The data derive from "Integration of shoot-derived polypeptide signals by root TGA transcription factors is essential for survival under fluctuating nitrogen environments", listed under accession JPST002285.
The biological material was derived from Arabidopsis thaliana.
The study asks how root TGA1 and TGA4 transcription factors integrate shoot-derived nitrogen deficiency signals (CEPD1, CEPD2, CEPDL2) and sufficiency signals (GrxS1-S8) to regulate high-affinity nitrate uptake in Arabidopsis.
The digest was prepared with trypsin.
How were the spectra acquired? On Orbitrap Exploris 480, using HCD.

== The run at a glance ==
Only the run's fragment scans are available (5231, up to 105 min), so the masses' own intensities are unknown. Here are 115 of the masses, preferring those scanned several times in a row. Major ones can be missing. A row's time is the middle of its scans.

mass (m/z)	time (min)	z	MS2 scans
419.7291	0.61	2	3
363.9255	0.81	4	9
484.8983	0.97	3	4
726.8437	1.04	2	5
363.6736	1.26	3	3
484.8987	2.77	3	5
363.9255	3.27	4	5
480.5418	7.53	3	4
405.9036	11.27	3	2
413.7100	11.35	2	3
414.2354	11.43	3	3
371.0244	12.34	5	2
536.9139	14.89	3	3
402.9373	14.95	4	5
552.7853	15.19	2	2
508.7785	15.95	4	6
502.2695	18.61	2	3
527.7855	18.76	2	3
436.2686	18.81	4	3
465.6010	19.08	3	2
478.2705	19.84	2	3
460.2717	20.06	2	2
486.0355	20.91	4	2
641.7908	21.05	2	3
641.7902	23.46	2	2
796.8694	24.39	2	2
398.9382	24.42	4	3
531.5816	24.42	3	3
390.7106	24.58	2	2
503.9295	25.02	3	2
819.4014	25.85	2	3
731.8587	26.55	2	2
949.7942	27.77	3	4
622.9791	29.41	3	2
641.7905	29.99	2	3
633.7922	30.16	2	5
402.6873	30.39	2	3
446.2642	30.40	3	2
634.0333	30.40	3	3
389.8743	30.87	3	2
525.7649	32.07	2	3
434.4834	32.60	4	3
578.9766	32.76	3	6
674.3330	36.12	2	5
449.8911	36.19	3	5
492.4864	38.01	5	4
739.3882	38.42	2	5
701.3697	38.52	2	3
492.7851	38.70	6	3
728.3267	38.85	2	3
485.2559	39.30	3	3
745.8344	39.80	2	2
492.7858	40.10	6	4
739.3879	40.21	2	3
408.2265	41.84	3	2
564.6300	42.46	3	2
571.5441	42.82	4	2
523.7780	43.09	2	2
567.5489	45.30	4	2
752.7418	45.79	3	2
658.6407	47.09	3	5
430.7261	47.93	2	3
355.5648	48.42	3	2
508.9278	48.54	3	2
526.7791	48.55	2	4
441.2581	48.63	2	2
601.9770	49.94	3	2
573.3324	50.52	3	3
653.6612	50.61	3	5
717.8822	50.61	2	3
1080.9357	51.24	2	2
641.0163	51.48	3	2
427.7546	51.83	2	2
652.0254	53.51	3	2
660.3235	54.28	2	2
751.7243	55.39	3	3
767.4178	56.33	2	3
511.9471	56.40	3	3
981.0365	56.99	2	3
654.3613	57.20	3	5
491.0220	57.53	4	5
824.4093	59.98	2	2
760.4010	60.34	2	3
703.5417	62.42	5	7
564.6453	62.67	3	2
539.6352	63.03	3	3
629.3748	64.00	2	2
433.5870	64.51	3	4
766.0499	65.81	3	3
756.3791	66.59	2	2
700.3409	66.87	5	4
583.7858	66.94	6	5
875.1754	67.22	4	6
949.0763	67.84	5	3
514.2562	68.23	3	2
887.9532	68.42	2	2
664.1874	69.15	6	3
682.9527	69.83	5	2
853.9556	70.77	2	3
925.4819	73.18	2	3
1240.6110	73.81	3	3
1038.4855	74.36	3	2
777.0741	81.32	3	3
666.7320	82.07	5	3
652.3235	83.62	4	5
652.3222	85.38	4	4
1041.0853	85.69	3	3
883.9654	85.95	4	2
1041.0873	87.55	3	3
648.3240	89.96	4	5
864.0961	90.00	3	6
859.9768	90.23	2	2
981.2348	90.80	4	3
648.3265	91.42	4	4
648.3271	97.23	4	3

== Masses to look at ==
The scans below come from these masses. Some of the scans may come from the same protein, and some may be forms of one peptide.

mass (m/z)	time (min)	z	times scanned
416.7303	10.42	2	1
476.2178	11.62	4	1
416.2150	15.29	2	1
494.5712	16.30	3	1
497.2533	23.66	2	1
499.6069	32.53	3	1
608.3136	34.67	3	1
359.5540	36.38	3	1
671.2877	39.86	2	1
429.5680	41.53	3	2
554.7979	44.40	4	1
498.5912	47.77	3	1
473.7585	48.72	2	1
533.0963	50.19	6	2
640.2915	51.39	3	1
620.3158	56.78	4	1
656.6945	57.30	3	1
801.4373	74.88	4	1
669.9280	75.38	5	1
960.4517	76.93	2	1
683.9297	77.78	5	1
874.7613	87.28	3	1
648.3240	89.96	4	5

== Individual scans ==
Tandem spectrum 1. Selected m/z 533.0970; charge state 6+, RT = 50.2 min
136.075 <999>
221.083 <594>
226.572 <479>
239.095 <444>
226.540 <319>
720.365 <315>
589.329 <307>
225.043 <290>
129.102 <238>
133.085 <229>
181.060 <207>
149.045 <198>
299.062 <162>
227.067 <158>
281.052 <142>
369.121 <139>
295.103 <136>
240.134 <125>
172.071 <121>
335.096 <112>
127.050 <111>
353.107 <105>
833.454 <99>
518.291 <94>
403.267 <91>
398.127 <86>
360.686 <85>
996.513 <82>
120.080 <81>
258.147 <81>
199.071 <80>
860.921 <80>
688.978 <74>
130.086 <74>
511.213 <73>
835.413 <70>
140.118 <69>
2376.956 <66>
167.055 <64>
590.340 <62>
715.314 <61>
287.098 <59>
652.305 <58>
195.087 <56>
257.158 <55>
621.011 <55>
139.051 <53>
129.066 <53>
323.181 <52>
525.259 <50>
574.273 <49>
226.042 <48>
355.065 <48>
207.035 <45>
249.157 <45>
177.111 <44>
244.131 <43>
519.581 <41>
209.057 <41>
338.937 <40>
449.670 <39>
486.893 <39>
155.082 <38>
Matched peaks:
y1-H2O	129.102
y1-NH3	130.086
Imm-Y	136.075
b2-H2O	227.067
y2-H2O	257.158
y2-NH3	258.147
int DGN	287.098
int GHK	323.181
y6²⁺	360.686
b4-H2O	398.127
y3	403.267
b5-H2O	511.213
y4	518.291
y5	589.329
y6	720.365
y7	833.454
y8	996.513
Hits: {"EDGNILGHKLEYNYNSHNVYIMADKQK": 0.60}
Protein: Green fluorescent protein (GFP, P42212, Aequorea victoria), if the peptide is right

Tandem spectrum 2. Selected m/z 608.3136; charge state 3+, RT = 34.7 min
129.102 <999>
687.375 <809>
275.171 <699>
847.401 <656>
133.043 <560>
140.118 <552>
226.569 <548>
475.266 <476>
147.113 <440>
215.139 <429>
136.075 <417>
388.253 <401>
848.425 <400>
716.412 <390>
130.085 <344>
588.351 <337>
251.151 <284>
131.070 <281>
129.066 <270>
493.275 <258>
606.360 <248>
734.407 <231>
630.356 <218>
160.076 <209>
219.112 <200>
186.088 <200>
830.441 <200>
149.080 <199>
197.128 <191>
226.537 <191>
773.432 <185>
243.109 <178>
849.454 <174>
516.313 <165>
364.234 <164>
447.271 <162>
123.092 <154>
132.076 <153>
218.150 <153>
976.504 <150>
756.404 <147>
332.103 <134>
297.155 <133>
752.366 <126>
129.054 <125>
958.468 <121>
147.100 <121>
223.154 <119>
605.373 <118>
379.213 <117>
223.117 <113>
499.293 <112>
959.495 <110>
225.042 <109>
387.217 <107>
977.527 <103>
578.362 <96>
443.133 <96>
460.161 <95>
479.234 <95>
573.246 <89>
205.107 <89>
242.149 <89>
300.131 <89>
Matched peaks:
int GA	129.066
y1-H2O	129.102
y1-NH3	130.085
Imm-C(cam)	133.043
y1	147.113
int QG	186.088
a2	215.139
y2	218.150
int LH-CO	223.154
int IQ	242.149
int NQ	243.109
int LH	251.151
y3	275.171
int GNQ	300.131
int C[Carbamidomethyl]GN	332.103
int ILH	364.234
b7-H2O²⁺	387.217
y4	388.253
int QC[Carbamidomethyl]GN	460.161
b4-H2O	475.266
b4	493.275
y5-NH3	499.293
y5	516.313
a5	578.362
b5-H2O	588.351
b5	606.360
y6	630.356
y7	687.375
b6-H2O	716.412
b6	734.407
b7-H2O	773.432
b8-H2O	830.441
y8	847.401
b9-NH3	959.495
b9	976.504
Hits: {"EILHIQGGQC[Carbamidomethyl]GNQIGAK": 0.99}
Protein: Tubulin beta-3 chain (TUBB3, Q9ASR0) (or a close relative)

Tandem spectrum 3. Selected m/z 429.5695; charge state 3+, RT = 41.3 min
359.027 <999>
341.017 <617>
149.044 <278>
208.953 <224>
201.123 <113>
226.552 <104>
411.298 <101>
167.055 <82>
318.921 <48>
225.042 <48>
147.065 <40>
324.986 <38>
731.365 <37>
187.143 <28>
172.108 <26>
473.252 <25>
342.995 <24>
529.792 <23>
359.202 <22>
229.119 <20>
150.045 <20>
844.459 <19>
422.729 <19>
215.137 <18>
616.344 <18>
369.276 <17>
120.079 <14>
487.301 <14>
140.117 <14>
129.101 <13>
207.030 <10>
Matched peaks:
a2	201.123
b2	229.119
y3	359.202
y7²⁺	422.729
y8²⁺	473.252
y4	487.301
y9²⁺	529.792
y5	616.344
y6	731.365
y7	844.459
Hits: {"DLLTLDEKSPR": 0.90}
Protein: Small ribosomal subunit protein uS4z (RPS9B, Q9LXG1)

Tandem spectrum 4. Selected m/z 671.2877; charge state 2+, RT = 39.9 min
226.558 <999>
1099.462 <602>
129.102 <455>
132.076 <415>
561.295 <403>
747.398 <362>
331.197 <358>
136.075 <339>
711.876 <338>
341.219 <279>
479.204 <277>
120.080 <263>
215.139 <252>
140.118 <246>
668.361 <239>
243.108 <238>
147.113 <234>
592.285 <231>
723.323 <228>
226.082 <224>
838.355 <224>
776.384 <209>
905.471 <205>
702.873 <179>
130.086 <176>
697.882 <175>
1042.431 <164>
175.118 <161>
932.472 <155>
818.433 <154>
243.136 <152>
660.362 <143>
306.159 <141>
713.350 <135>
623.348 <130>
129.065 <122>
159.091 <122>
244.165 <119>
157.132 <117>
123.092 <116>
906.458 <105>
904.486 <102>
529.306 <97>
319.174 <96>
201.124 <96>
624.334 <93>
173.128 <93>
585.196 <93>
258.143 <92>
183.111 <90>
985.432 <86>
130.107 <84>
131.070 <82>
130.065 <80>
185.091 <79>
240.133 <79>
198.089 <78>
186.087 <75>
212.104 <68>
Matched peaks:
Imm-F	120.080
y1	175.118
b2-NH3	226.082
b2	243.108
y3	319.174
y4	479.204
y5	592.285
y6	723.323
y7	838.355
y8	985.432
y9	1042.431
y10	1099.462
Hits: {"NQGGFDMIC[Carbamidomethyl]SGR": 0.99}
Protein: Pyrophosphate--fructose 6-phosphate 1-phosphotransferase subunit beta 1 (PFP-BETA1, Q8W4M5) (or a close relative)

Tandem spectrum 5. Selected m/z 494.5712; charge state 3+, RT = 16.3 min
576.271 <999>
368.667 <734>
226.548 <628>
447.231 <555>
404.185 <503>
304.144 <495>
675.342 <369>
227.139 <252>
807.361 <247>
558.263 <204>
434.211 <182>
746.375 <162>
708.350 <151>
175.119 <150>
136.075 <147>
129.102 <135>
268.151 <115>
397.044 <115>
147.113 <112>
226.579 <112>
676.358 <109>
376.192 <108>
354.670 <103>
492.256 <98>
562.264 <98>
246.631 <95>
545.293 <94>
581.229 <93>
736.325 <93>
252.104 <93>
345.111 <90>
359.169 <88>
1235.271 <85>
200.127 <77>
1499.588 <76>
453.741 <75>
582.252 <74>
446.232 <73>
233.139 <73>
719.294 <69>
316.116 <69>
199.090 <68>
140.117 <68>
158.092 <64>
Matched peaks:
y1-H2O	129.102
Imm-Y	136.075
y1	147.113
y7	675.342
b6	736.325
y8	746.375
b7	807.361
Hits: {"GIELYC[Carbamidomethyl]APTADGSK": 0.60}
Protein: Nitrilase 1 (NIT1, P32961) (or a close relative), if the peptide is right

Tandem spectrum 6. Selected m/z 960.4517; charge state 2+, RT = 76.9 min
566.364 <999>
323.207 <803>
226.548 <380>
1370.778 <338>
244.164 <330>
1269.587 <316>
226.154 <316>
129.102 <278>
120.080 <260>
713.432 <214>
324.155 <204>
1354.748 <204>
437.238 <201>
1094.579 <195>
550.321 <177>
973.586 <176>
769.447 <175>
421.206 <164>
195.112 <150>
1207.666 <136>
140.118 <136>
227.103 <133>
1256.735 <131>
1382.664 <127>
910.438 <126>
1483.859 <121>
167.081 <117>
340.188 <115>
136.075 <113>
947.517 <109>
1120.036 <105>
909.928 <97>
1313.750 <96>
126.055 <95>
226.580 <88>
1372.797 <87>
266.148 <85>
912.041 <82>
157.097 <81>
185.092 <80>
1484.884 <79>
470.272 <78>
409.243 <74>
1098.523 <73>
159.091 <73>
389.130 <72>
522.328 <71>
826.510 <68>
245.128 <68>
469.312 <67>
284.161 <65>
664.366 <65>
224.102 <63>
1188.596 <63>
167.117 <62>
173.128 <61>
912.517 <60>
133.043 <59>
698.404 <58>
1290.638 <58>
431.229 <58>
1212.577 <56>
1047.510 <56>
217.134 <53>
Matched peaks:
Imm-F	120.080
y7	910.438
y9	1098.523
y10	1212.577
y11	1269.587
y12	1382.664
Hits: {"MASTFIGNSTSIQEMFR": 0.90}
Protein: Tubulin beta-3 chain (TUBB3, Q9ASR0) (or a close relative)

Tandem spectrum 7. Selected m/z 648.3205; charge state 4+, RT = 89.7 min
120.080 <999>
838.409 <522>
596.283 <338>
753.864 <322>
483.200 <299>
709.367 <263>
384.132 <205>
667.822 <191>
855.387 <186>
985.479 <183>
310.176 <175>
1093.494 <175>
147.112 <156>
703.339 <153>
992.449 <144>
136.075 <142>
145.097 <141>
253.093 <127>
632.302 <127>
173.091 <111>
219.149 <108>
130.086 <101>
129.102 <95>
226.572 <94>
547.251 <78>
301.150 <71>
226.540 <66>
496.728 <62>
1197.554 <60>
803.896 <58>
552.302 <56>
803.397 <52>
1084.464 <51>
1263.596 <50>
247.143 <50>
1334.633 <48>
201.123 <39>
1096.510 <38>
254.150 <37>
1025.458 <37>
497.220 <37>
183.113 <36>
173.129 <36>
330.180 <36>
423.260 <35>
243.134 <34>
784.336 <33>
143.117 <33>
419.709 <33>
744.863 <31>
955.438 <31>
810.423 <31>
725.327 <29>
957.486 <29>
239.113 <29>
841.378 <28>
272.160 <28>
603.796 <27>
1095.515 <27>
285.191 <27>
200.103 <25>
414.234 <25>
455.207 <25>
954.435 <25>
Matched peaks:
Imm-F	120.080
y1-H2O	129.102
y1-NH3	130.086
Imm-Y	136.075
int TA-CO	145.097
y1	147.112
int TA	173.091
int VT-CO	173.129
int VT-H2O	183.113
int AAG	200.103
int VT	201.123
int FV-CO	219.149
int TH	239.113
int LE	243.134
int FV	247.143
b2	253.093
int VTA-H2O	254.150
int VTA	272.160
int TAAG	301.150
y2	310.176
b3	384.132
b7²⁺	419.709
y3	423.260
a4	455.207
b4	483.200
y8²⁺	496.728
y9²⁺	547.251
y4	552.302
b5	596.283
y10²⁺	603.796
y11²⁺	632.302
y12²⁺	667.822
y13²⁺	703.339
b6	709.367
y14-H2O²⁺	744.863
y14²⁺	753.864
y15²⁺	803.397
y15²⁺ M+1	803.896
b7	838.409
y7	855.387
a8	957.486
b8	985.479
y8	992.449
y9	1093.494
y11	1263.596
y12	1334.633
Hits: {"DHMVLLEFVTAAGITHGMDELYK": 0.99}
Protein: Green fluorescent protein (GFP, P42212, Aequorea victoria)

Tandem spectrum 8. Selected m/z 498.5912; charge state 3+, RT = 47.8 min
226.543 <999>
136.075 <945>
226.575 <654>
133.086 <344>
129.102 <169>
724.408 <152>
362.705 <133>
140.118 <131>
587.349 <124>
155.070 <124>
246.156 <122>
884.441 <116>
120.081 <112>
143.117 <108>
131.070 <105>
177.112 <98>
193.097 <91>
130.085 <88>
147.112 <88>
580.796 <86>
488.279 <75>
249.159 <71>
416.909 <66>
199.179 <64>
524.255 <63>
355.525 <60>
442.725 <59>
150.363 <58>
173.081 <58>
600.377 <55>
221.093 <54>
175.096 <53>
Matched peaks:
Imm-Y	136.075
a2	193.097
b2	221.093
y2	246.156
y6²⁺	362.705
y7²⁺	442.725
y4	488.279
y8²⁺	524.255
y9²⁺	580.796
y5	587.349
y6	724.408
y7	884.441
Hits: {"YGILYC[Carbamidomethyl]HVIEAR": 0.99}
Protein: 12-oxophytodienoate reductase 1 (OPR1, Q8LAH7)

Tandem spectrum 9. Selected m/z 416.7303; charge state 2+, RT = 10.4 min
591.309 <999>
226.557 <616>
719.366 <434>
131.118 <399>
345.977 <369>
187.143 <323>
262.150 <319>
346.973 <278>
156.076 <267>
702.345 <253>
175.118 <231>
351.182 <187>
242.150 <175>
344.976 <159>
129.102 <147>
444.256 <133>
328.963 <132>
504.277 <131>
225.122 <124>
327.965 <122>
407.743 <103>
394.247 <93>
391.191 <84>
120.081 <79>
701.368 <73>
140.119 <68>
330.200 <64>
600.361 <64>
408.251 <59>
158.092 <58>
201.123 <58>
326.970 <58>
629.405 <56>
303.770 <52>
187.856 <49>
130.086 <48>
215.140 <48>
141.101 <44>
Matched peaks:
y1-NH3	158.092
y1	175.118
int SL	201.123
b2-NH3	225.122
b2	242.150
y2	262.150
y6-H2O²⁺	351.182
y3	391.191
y4	504.277
y5	591.309
y6-NH3	702.345
y6	719.366
Hits: {"IQSLESR": 0.99}
Protein: Protein disulfide isomerase pTAC5, chloroplastic (PTAC5, A1A6M1) (or a close relative)

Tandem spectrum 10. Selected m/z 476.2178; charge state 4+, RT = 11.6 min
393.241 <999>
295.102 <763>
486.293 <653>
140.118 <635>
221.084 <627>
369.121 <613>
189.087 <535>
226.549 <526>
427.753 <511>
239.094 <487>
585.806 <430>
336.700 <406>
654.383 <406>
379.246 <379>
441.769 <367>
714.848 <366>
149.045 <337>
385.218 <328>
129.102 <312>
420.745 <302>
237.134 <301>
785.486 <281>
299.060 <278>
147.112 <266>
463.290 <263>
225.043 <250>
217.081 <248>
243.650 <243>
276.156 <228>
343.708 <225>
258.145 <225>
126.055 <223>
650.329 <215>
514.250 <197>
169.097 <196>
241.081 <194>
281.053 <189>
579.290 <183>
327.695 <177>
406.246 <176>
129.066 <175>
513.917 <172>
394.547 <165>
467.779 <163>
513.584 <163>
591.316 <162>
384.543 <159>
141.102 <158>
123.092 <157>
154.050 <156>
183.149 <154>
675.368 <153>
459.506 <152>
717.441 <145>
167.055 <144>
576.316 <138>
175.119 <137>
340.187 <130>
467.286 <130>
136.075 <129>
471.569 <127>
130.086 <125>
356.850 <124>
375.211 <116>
Matched peaks:
Imm-Y	136.075
y1	175.119
a2	189.087
b2	217.081
y5	579.290
y10²⁺	585.806
y11²⁺	650.329
y12²⁺	714.848
Hits: {"SEEQEEGSYRKPSYGR": 0.90}
Protein: Uncharacterized protein At5g39570 (At5g39570, Q9FKA5)

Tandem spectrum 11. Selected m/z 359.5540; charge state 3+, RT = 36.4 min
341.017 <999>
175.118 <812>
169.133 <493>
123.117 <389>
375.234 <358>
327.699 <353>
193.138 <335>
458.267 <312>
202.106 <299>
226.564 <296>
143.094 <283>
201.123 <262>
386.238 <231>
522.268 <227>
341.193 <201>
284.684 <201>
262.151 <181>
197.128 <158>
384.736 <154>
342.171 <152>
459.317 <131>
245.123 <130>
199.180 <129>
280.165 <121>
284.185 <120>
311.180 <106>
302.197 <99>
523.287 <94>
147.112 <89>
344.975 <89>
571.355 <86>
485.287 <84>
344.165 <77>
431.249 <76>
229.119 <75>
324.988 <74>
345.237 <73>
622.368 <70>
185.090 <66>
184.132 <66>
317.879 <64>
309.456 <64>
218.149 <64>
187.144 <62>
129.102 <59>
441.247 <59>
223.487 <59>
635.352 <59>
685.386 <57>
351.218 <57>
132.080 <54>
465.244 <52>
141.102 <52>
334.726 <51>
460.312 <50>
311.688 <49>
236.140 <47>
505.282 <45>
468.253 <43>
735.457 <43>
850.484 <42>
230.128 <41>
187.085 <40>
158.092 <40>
Matched peaks:
y1-H2O	129.102
y1	147.112
a2	199.180
y2-NH3	201.123
y2	218.149
y5²⁺	262.151
y6²⁺	311.688
y4	386.238
y6	622.368
y7	735.457
y8	850.484
Hits: {"LLDIVHPAAK": 0.90}
Protein: T-complex protein 1 subunit eta (CCT7, Q9SF16)

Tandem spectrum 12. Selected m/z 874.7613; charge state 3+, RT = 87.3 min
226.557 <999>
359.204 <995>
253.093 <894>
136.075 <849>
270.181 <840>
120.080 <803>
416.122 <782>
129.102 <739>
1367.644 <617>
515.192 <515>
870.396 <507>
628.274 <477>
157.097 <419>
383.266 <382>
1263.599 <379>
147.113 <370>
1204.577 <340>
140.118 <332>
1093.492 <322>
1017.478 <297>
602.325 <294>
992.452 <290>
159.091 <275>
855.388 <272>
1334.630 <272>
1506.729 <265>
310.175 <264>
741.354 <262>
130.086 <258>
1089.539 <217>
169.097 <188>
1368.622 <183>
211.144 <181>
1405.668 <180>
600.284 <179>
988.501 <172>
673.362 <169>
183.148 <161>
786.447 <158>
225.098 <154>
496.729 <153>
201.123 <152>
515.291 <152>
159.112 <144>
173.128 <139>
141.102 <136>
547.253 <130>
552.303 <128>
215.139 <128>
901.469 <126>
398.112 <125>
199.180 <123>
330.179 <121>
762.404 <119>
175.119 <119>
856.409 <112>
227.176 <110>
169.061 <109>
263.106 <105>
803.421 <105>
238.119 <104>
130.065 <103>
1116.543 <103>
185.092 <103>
Against scan 7, the neutral mass is about 32.01 Da heavier. The peaks in common include scan 7's y4, y7, y8, y8²⁺, y9, y9²⁺, y11 and y12. Moved by the same mass: scan 7's b8 to 1017.478.
Matched peaks:
Imm-F	120.080
y1-H2O	129.102
y1-NH3	130.086
Imm-Y	136.075
y1	147.113
int VT-CO	173.128
int LL-CO	199.180
int VT	201.123
int IT	215.139
a2	225.098
int LL	227.176
b2	253.093
int M[Dioxidation]V	263.106
y2	310.175
b3-H2O	398.112
b3	416.122
y8²⁺	496.729
b4	515.192
y9²⁺	547.253
y4	552.303
b10-H2O²⁺	600.284
b5	628.274
b6	741.354
y7	855.388
b7	870.396
y8	992.452
b8	1017.478
y9	1093.492
b9	1116.543
y11	1263.599
y12	1334.630
y13	1405.668
y14	1506.729
Hits: {"DHM[Dioxidation]VLLEFVTAAGITHGMDELYK": 0.90}
Protein: Green fluorescent protein (GFP, P42212, Aequorea victoria)

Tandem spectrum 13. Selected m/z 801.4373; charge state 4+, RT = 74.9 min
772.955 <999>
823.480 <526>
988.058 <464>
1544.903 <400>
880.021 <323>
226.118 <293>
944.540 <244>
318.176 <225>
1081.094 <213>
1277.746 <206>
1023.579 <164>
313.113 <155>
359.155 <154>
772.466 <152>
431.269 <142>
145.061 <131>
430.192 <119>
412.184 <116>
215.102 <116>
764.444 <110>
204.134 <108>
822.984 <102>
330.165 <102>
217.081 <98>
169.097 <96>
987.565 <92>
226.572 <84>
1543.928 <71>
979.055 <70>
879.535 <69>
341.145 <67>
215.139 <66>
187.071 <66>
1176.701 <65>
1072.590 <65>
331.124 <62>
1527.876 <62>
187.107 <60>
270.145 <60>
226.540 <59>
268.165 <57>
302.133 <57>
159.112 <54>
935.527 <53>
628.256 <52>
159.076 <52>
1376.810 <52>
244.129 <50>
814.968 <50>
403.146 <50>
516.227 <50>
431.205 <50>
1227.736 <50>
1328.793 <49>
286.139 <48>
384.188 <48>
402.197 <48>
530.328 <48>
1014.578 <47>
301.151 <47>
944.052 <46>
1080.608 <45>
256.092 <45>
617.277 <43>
Matched peaks: -
Hits: none found

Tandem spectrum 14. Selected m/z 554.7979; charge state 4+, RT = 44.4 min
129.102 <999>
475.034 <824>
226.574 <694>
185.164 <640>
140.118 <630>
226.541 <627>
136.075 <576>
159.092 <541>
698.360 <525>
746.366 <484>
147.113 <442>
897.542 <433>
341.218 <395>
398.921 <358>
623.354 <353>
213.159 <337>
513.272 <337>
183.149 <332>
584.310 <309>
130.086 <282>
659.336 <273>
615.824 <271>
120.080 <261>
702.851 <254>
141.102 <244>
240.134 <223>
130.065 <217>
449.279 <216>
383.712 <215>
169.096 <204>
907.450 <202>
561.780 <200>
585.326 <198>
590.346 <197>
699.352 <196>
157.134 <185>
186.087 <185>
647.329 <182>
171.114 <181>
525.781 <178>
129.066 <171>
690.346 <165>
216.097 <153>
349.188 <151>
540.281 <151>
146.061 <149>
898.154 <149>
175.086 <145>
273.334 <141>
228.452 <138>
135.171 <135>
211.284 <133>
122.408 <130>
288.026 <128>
Matched peaks:
y1-H2O	129.102
y1-NH3	130.086
y1	147.113
b4	513.272
y10²⁺	561.780
b5	584.310
y5	590.346
b6	698.360
y8	907.450
Hits: {"RIENANILVANTAMDTDKVK": 0.90}
Protein: T-complex protein 1 subunit beta (CCT2, Q940P8)

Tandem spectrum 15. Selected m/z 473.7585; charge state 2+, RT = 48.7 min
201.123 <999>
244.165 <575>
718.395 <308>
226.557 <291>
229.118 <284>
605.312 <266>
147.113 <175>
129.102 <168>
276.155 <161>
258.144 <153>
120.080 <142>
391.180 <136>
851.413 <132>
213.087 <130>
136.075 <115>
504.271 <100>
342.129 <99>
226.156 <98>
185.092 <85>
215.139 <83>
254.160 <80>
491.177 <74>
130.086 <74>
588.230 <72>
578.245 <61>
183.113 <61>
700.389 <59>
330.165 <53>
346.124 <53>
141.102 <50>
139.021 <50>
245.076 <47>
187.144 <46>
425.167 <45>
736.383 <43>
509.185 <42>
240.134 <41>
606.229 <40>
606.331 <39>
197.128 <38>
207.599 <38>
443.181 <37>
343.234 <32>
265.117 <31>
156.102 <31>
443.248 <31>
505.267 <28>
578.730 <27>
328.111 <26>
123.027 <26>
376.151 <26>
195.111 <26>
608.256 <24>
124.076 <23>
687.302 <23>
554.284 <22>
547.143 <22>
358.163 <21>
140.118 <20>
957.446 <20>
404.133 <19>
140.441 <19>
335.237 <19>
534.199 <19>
Against scan 3, the neutral mass is about 340.18 Da lighter. Shared peaks include that scan's b2. Shifted by that mass: scan 3's y4 to 147.113 (y1 here), y5 to 276.155 (y2 here), y6 to 391.180 (y3 here), y7 to 504.271 (y4 here).
Matched peaks:
y1-H2O	129.102
y1-NH3	130.086
y1	147.113
int LT-CO	187.144
int LT-H2O	197.128
a2	201.123
int LT	215.139
b2	229.118
int DE	245.076
y2-H2O	258.144
y2	276.155
int TLD	330.165
int LDE	358.163
y3	391.180
b4	443.248
y4	504.271
y5	605.312
y6-H2O	700.389
y6	718.395
Hits: {"DLLTLDEK": 0.99}
Protein: Small ribosomal subunit protein uS4z (RPS9B, Q9LXG1)

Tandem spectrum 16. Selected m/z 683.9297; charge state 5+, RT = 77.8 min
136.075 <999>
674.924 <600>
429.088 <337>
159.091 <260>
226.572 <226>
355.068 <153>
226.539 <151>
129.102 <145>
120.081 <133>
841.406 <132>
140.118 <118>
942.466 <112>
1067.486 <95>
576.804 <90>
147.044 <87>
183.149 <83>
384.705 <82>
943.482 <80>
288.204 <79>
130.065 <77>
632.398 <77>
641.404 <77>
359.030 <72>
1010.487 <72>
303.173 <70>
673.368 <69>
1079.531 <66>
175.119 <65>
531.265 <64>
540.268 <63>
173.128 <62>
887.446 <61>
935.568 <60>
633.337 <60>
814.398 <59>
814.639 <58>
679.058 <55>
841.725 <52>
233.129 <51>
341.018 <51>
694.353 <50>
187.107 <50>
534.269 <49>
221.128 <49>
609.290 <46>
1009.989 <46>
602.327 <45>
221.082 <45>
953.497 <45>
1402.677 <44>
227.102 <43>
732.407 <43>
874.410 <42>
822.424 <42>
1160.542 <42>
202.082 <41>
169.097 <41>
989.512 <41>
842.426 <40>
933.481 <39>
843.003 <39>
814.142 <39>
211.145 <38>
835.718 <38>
Matched peaks:
Imm-F	120.081
Imm-Y	136.075
Imm-W	159.091
y1	175.119
a2	233.129
y2	288.204
y8-H2O²⁺	531.265
int PIEHG	534.269
y8²⁺	540.268
y24⁵⁺	609.290
int PIEHGV	633.337
y5	694.353
y12²⁺	822.424
y6	841.406
y7	942.466
y15²⁺	1009.989
y15²⁺ M+1	1010.487
y16²⁺	1067.486
y8	1079.531
y17²⁺	1160.542
y10	1402.677
Hits: {"YPIEHGVVSNWDDMEKIWHHTFYNELR": 0.90}
Protein: Actin-8 (ACT8, Q96293) (or a close relative)

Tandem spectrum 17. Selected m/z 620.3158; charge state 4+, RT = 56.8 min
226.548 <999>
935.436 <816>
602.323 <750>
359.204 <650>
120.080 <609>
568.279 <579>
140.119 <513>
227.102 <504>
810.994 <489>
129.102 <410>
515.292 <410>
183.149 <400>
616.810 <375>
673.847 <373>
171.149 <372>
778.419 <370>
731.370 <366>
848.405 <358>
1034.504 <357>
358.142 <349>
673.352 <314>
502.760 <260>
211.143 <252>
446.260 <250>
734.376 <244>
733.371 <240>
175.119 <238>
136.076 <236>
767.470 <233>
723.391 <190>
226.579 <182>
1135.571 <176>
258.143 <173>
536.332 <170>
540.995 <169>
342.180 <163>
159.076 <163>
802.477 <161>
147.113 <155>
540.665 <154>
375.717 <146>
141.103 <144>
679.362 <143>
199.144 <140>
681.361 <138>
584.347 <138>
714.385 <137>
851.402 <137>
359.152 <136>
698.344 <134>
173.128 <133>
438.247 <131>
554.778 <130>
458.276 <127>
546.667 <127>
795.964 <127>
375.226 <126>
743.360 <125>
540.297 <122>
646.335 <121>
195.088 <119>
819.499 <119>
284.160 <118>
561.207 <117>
Matched peaks:
y1-H2O	129.102
y1	147.113
b2	195.088
y2-H2O	258.143
int PEM	358.142
y3	375.226
b8²⁺	438.247
y4	446.260
b9²⁺	502.760
b10²⁺	568.279
b11²⁺	616.810
y6	646.335
b12²⁺	673.352
b12²⁺ M+1	673.847
b6	679.362
b13-NH3²⁺	714.385
y7	733.371
b7	778.419
y8	848.405
y9	935.436
y10	1034.504
b10	1135.571
Hits: {"GHKIENVPEMPLVVSDSAEAVEK": 0.99}
Protein: Large ribosomal subunit protein uL4y (RPL4D, P49691) (or a close relative)

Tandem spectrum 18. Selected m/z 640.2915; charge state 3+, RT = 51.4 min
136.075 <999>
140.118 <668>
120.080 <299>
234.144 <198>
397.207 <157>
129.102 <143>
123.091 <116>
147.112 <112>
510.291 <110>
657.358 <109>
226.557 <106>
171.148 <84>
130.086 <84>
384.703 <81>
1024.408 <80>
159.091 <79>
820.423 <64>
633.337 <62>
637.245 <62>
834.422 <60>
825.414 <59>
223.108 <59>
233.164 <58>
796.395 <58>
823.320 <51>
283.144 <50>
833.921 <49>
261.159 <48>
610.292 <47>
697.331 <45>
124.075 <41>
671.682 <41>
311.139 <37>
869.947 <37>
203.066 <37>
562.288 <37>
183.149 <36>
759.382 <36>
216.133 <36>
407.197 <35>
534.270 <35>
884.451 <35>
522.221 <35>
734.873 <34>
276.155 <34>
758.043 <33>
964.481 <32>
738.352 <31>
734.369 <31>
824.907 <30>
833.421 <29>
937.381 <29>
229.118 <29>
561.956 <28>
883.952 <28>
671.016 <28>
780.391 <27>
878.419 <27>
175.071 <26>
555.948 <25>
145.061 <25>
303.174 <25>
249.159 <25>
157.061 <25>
Matched peaks:
y1-H2O	129.102
y1-NH3	130.086
Imm-Y	136.075
y1	147.112
Imm-W	159.091
y2	276.155
y3	407.197
y4	522.221
int PIEHG	534.270
int PIEHGV	633.337
y5	637.245
b6	697.331
b7	796.395
y6	823.320
y15²⁺	878.419
y7	937.381
b9-H2O	964.481
y8	1024.408
Hits: {"YPIEHGVVSNWDDMEK": 0.99}
Protein: Actin-8 (ACT8, Q96293) (or a close relative)

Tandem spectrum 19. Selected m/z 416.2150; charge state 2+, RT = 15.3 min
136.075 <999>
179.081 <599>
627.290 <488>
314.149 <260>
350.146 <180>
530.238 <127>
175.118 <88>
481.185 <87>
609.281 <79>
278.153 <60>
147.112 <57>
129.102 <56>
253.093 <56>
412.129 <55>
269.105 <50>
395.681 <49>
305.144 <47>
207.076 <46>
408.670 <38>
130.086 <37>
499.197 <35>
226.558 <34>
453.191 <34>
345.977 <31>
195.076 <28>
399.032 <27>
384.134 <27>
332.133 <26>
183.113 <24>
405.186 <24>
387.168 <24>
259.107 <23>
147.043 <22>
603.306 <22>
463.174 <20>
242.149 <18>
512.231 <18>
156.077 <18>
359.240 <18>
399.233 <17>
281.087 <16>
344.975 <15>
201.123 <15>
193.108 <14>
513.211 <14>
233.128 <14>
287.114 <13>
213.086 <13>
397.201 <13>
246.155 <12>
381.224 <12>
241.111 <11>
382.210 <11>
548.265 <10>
Matched peaks:
y1	175.118
a2	201.123
y2	246.155
y3	359.240
y5	603.306
Hits: {"EVDELAR": 0.90}
Protein: T-complex protein 1 subunit beta (CCT2, Q940P8)

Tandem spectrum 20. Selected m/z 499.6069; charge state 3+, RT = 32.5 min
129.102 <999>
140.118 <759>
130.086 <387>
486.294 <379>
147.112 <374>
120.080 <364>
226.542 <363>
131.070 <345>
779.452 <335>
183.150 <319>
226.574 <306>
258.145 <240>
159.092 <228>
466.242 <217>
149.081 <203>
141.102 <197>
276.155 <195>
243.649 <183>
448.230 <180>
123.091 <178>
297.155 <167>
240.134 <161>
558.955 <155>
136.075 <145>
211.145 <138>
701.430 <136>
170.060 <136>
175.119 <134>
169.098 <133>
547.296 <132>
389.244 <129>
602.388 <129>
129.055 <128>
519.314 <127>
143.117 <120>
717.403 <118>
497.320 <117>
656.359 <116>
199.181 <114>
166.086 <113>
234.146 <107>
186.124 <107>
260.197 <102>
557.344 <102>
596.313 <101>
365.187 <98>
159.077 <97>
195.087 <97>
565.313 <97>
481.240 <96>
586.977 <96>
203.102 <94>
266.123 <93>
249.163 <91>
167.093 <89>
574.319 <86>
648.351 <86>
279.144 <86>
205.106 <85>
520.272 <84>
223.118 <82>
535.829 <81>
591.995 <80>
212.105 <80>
Matched peaks:
y1-H2O	129.102
y1-NH3	130.086
y1	147.112
a2	167.093
b2	195.087
y2	260.197
b3	266.123
b4	365.187
b5-H2O	448.230
b5	466.242
b6-H2O	547.296
b6	565.313
y6	602.388
b7-H2O	648.351
y7	717.403
Hits: {"GHAVTVTNDGATILK": 0.99}
Protein: T-complex protein 1 subunit beta (CCT2, Q940P8)

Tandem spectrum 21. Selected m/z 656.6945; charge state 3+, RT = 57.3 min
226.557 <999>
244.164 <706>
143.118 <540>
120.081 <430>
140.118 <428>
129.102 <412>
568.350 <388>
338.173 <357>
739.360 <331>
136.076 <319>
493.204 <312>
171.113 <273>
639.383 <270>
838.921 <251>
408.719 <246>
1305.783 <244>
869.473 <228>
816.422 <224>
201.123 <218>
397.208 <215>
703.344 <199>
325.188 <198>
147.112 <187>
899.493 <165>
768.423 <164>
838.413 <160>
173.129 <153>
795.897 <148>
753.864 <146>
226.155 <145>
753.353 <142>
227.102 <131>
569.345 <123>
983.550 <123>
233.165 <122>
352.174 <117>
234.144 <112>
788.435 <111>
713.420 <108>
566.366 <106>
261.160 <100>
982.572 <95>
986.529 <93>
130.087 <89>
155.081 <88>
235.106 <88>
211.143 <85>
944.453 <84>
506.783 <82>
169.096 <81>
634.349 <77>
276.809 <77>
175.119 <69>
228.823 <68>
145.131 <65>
Matched peaks:
y1-H2O	129.102
y1-NH3	130.087
a2	143.118
y1	147.112
b2	171.113
y2-H2O	226.155
y2	244.164
int PLN	325.188
b4	397.208
int PEEH	493.204
y5	568.350
y6	639.383
int PEEHPI	703.344
y7	768.423
y8	869.473
y16²⁺	899.493
b9	986.529
y12	1305.783
Hits: {"VAPEEHPILLTEAPLNPK": 0.99}
Protein: Actin-1 (ACT1, P0CJ46)

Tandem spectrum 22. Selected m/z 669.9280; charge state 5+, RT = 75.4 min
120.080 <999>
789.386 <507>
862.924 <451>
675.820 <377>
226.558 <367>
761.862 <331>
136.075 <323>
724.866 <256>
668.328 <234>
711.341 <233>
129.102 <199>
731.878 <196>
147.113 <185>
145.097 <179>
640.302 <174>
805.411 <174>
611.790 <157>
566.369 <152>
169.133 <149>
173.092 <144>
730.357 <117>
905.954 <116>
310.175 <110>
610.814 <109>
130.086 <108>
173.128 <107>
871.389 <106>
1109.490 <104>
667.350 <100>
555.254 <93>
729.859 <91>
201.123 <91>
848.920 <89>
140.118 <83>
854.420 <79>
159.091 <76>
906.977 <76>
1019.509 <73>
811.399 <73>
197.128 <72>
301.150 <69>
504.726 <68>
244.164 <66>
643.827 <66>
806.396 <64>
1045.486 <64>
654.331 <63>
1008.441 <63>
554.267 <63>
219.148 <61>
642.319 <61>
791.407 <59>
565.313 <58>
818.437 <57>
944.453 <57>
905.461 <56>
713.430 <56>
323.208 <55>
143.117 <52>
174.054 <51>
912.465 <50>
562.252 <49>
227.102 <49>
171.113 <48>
Matched peaks:
Imm-F	120.080
y1-H2O	129.102
y1-NH3	130.086
Imm-Y	136.075
int GI-CO	143.117
int TA-CO	145.097
y1	147.113
int GI	171.113
int TA	173.092
int VT-CO	173.128
int VT	201.123
int TAAG	301.150
y2	310.175
y8²⁺	504.726
y9²⁺	555.254
b9²⁺	562.252
b10²⁺	611.790
y11²⁺	640.302
b16³⁺	642.319
b11²⁺	668.328
y12²⁺	675.820
y13²⁺	711.341
b12²⁺	724.866
y14-CH4SO²⁺	729.859
y14-CH4SO²⁺ M+1	730.357
y14²⁺	761.862
b13²⁺	789.386
y15²⁺	811.399
b14-NH3²⁺	854.420
b14²⁺	862.924
y7	871.389
b15²⁺	912.465
y8	1008.441
y9-CH4SO	1045.486
y9	1109.490
Hits: {"DPNEKRDHMVLLEFVTAAGITHGM[Oxidation]DELYK": 0.99}
Protein: Green fluorescent protein (GFP, P42212, Aequorea victoria)

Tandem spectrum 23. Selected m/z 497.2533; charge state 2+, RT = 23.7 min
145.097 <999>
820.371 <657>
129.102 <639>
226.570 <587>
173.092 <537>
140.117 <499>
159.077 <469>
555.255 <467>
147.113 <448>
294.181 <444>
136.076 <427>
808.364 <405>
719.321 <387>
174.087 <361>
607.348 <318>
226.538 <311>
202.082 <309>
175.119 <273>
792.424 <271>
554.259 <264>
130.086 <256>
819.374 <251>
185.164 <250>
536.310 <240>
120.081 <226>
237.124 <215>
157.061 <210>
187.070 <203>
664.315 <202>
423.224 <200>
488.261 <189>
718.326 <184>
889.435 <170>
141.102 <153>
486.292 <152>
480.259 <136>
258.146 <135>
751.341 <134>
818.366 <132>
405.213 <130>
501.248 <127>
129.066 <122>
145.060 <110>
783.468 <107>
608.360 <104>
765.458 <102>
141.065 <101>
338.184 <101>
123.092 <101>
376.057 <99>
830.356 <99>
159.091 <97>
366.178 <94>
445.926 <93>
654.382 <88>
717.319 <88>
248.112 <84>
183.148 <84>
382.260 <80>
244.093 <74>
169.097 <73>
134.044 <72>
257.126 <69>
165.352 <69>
Matched peaks:
Imm-F	120.081
y1-H2O	129.102
y1-NH3	130.086
y1	147.113
a2	174.087
b2	202.082
int GQA	257.126
y2	294.181
y3-H2O	405.213
y3	423.224
y4	536.310
b6-NH3	554.259
y5	607.348
y7	792.424
Hits: {"NSGQALEFK": 0.99}
Protein: Pre-mRNA-splicing factor SLU7-B (SMP2, O23174) (or a close relative)

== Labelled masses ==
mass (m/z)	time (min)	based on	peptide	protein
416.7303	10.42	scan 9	IQSLESR	PTAC5 (or a close relative)
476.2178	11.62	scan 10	SEEQEEGSYRKPSYGR	At5g39570
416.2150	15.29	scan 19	EVDELAR	CCT2
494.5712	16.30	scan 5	GIELYC[Carbamidomethyl]APTADGSK (uncertain)	NIT1 (or a close relative), if the peptide is right
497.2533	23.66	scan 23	NSGQALEFK	SMP2 (or a close relative)
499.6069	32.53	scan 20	GHAVTVTNDGATILK	CCT2
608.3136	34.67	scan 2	EILHIQGGQC[Carbamidomethyl]GNQIGAK	TUBB3 (or a close relative)
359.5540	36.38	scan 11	LLDIVHPAAK	CCT7
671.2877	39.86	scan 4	NQGGFDMIC[Carbamidomethyl]SGR	PFP-BETA1 (or a close relative)
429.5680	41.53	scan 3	DLLTLDEKSPR	RPS9B
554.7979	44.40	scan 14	RIENANILVANTAMDTDKVK	CCT2
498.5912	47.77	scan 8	YGILYC[Carbamidomethyl]HVIEAR	OPR1
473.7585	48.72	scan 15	DLLTLDEK	RPS9B
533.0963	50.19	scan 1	EDGNILGHKLEYNYNSHNVYIMADKQK (uncertain)	GFP, if the peptide is right
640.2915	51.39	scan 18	YPIEHGVVSNWDDMEK	ACT8 (or a close relative)
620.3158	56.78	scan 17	GHKIENVPEMPLVVSDSAEAVEK	RPL4D (or a close relative)
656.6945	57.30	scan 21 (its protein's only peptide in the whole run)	VAPEEHPILLTEAPLNPK	ACT1 (rests on one peptide)
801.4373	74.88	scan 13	unlabelled	-
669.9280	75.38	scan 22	DPNEKRDHMVLLEFVTAAGITHGM[Oxidation]DELYK	GFP
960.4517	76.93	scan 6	MASTFIGNSTSIQEMFR	TUBB3 (or a close relative)
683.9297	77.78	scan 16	YPIEHGVVSNWDDMEKIWHHTFYNELR	ACT8 (or a close relative)
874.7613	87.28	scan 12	DHM[Dioxidation]VLLEFVTAAGITHGMDELYK	GFP
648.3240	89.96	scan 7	DHMVLLEFVTAAGITHGMDELYK	GFP

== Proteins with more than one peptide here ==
- Scans 2 and 6: 2 peptides of Tubulin beta-3 chain (TUBB3, Q9ASR0). These scans cover residues 3-19 and 363-379 of its 450 residues. Each could also come from a close relative.
- Scans 3 and 15: 2 peptides of Small ribosomal subunit protein uS4z (RPS9B, Q9LXG1). These scans cover residues 60-70 of its 198 residues.
- Scans 7, 12 and 22: 2 peptides of Green fluorescent protein (GFP, P42212, Aequorea victoria). These scans cover residues 210-238 of its 238 residues. Scan 1 may belong here too.
- Scans 14, 19 and 20: 3 peptides of T-complex protein 1 subunit beta (CCT2, Q940P8). These scans cover residues 53-67, 226-245 and 415-421 of its 527 residues.
- Scans 16 and 18: 2 peptides of Actin-8 (ACT8, Q96293). These scans cover residues 71-97 of its 377 residues. Each could also come from a close relative.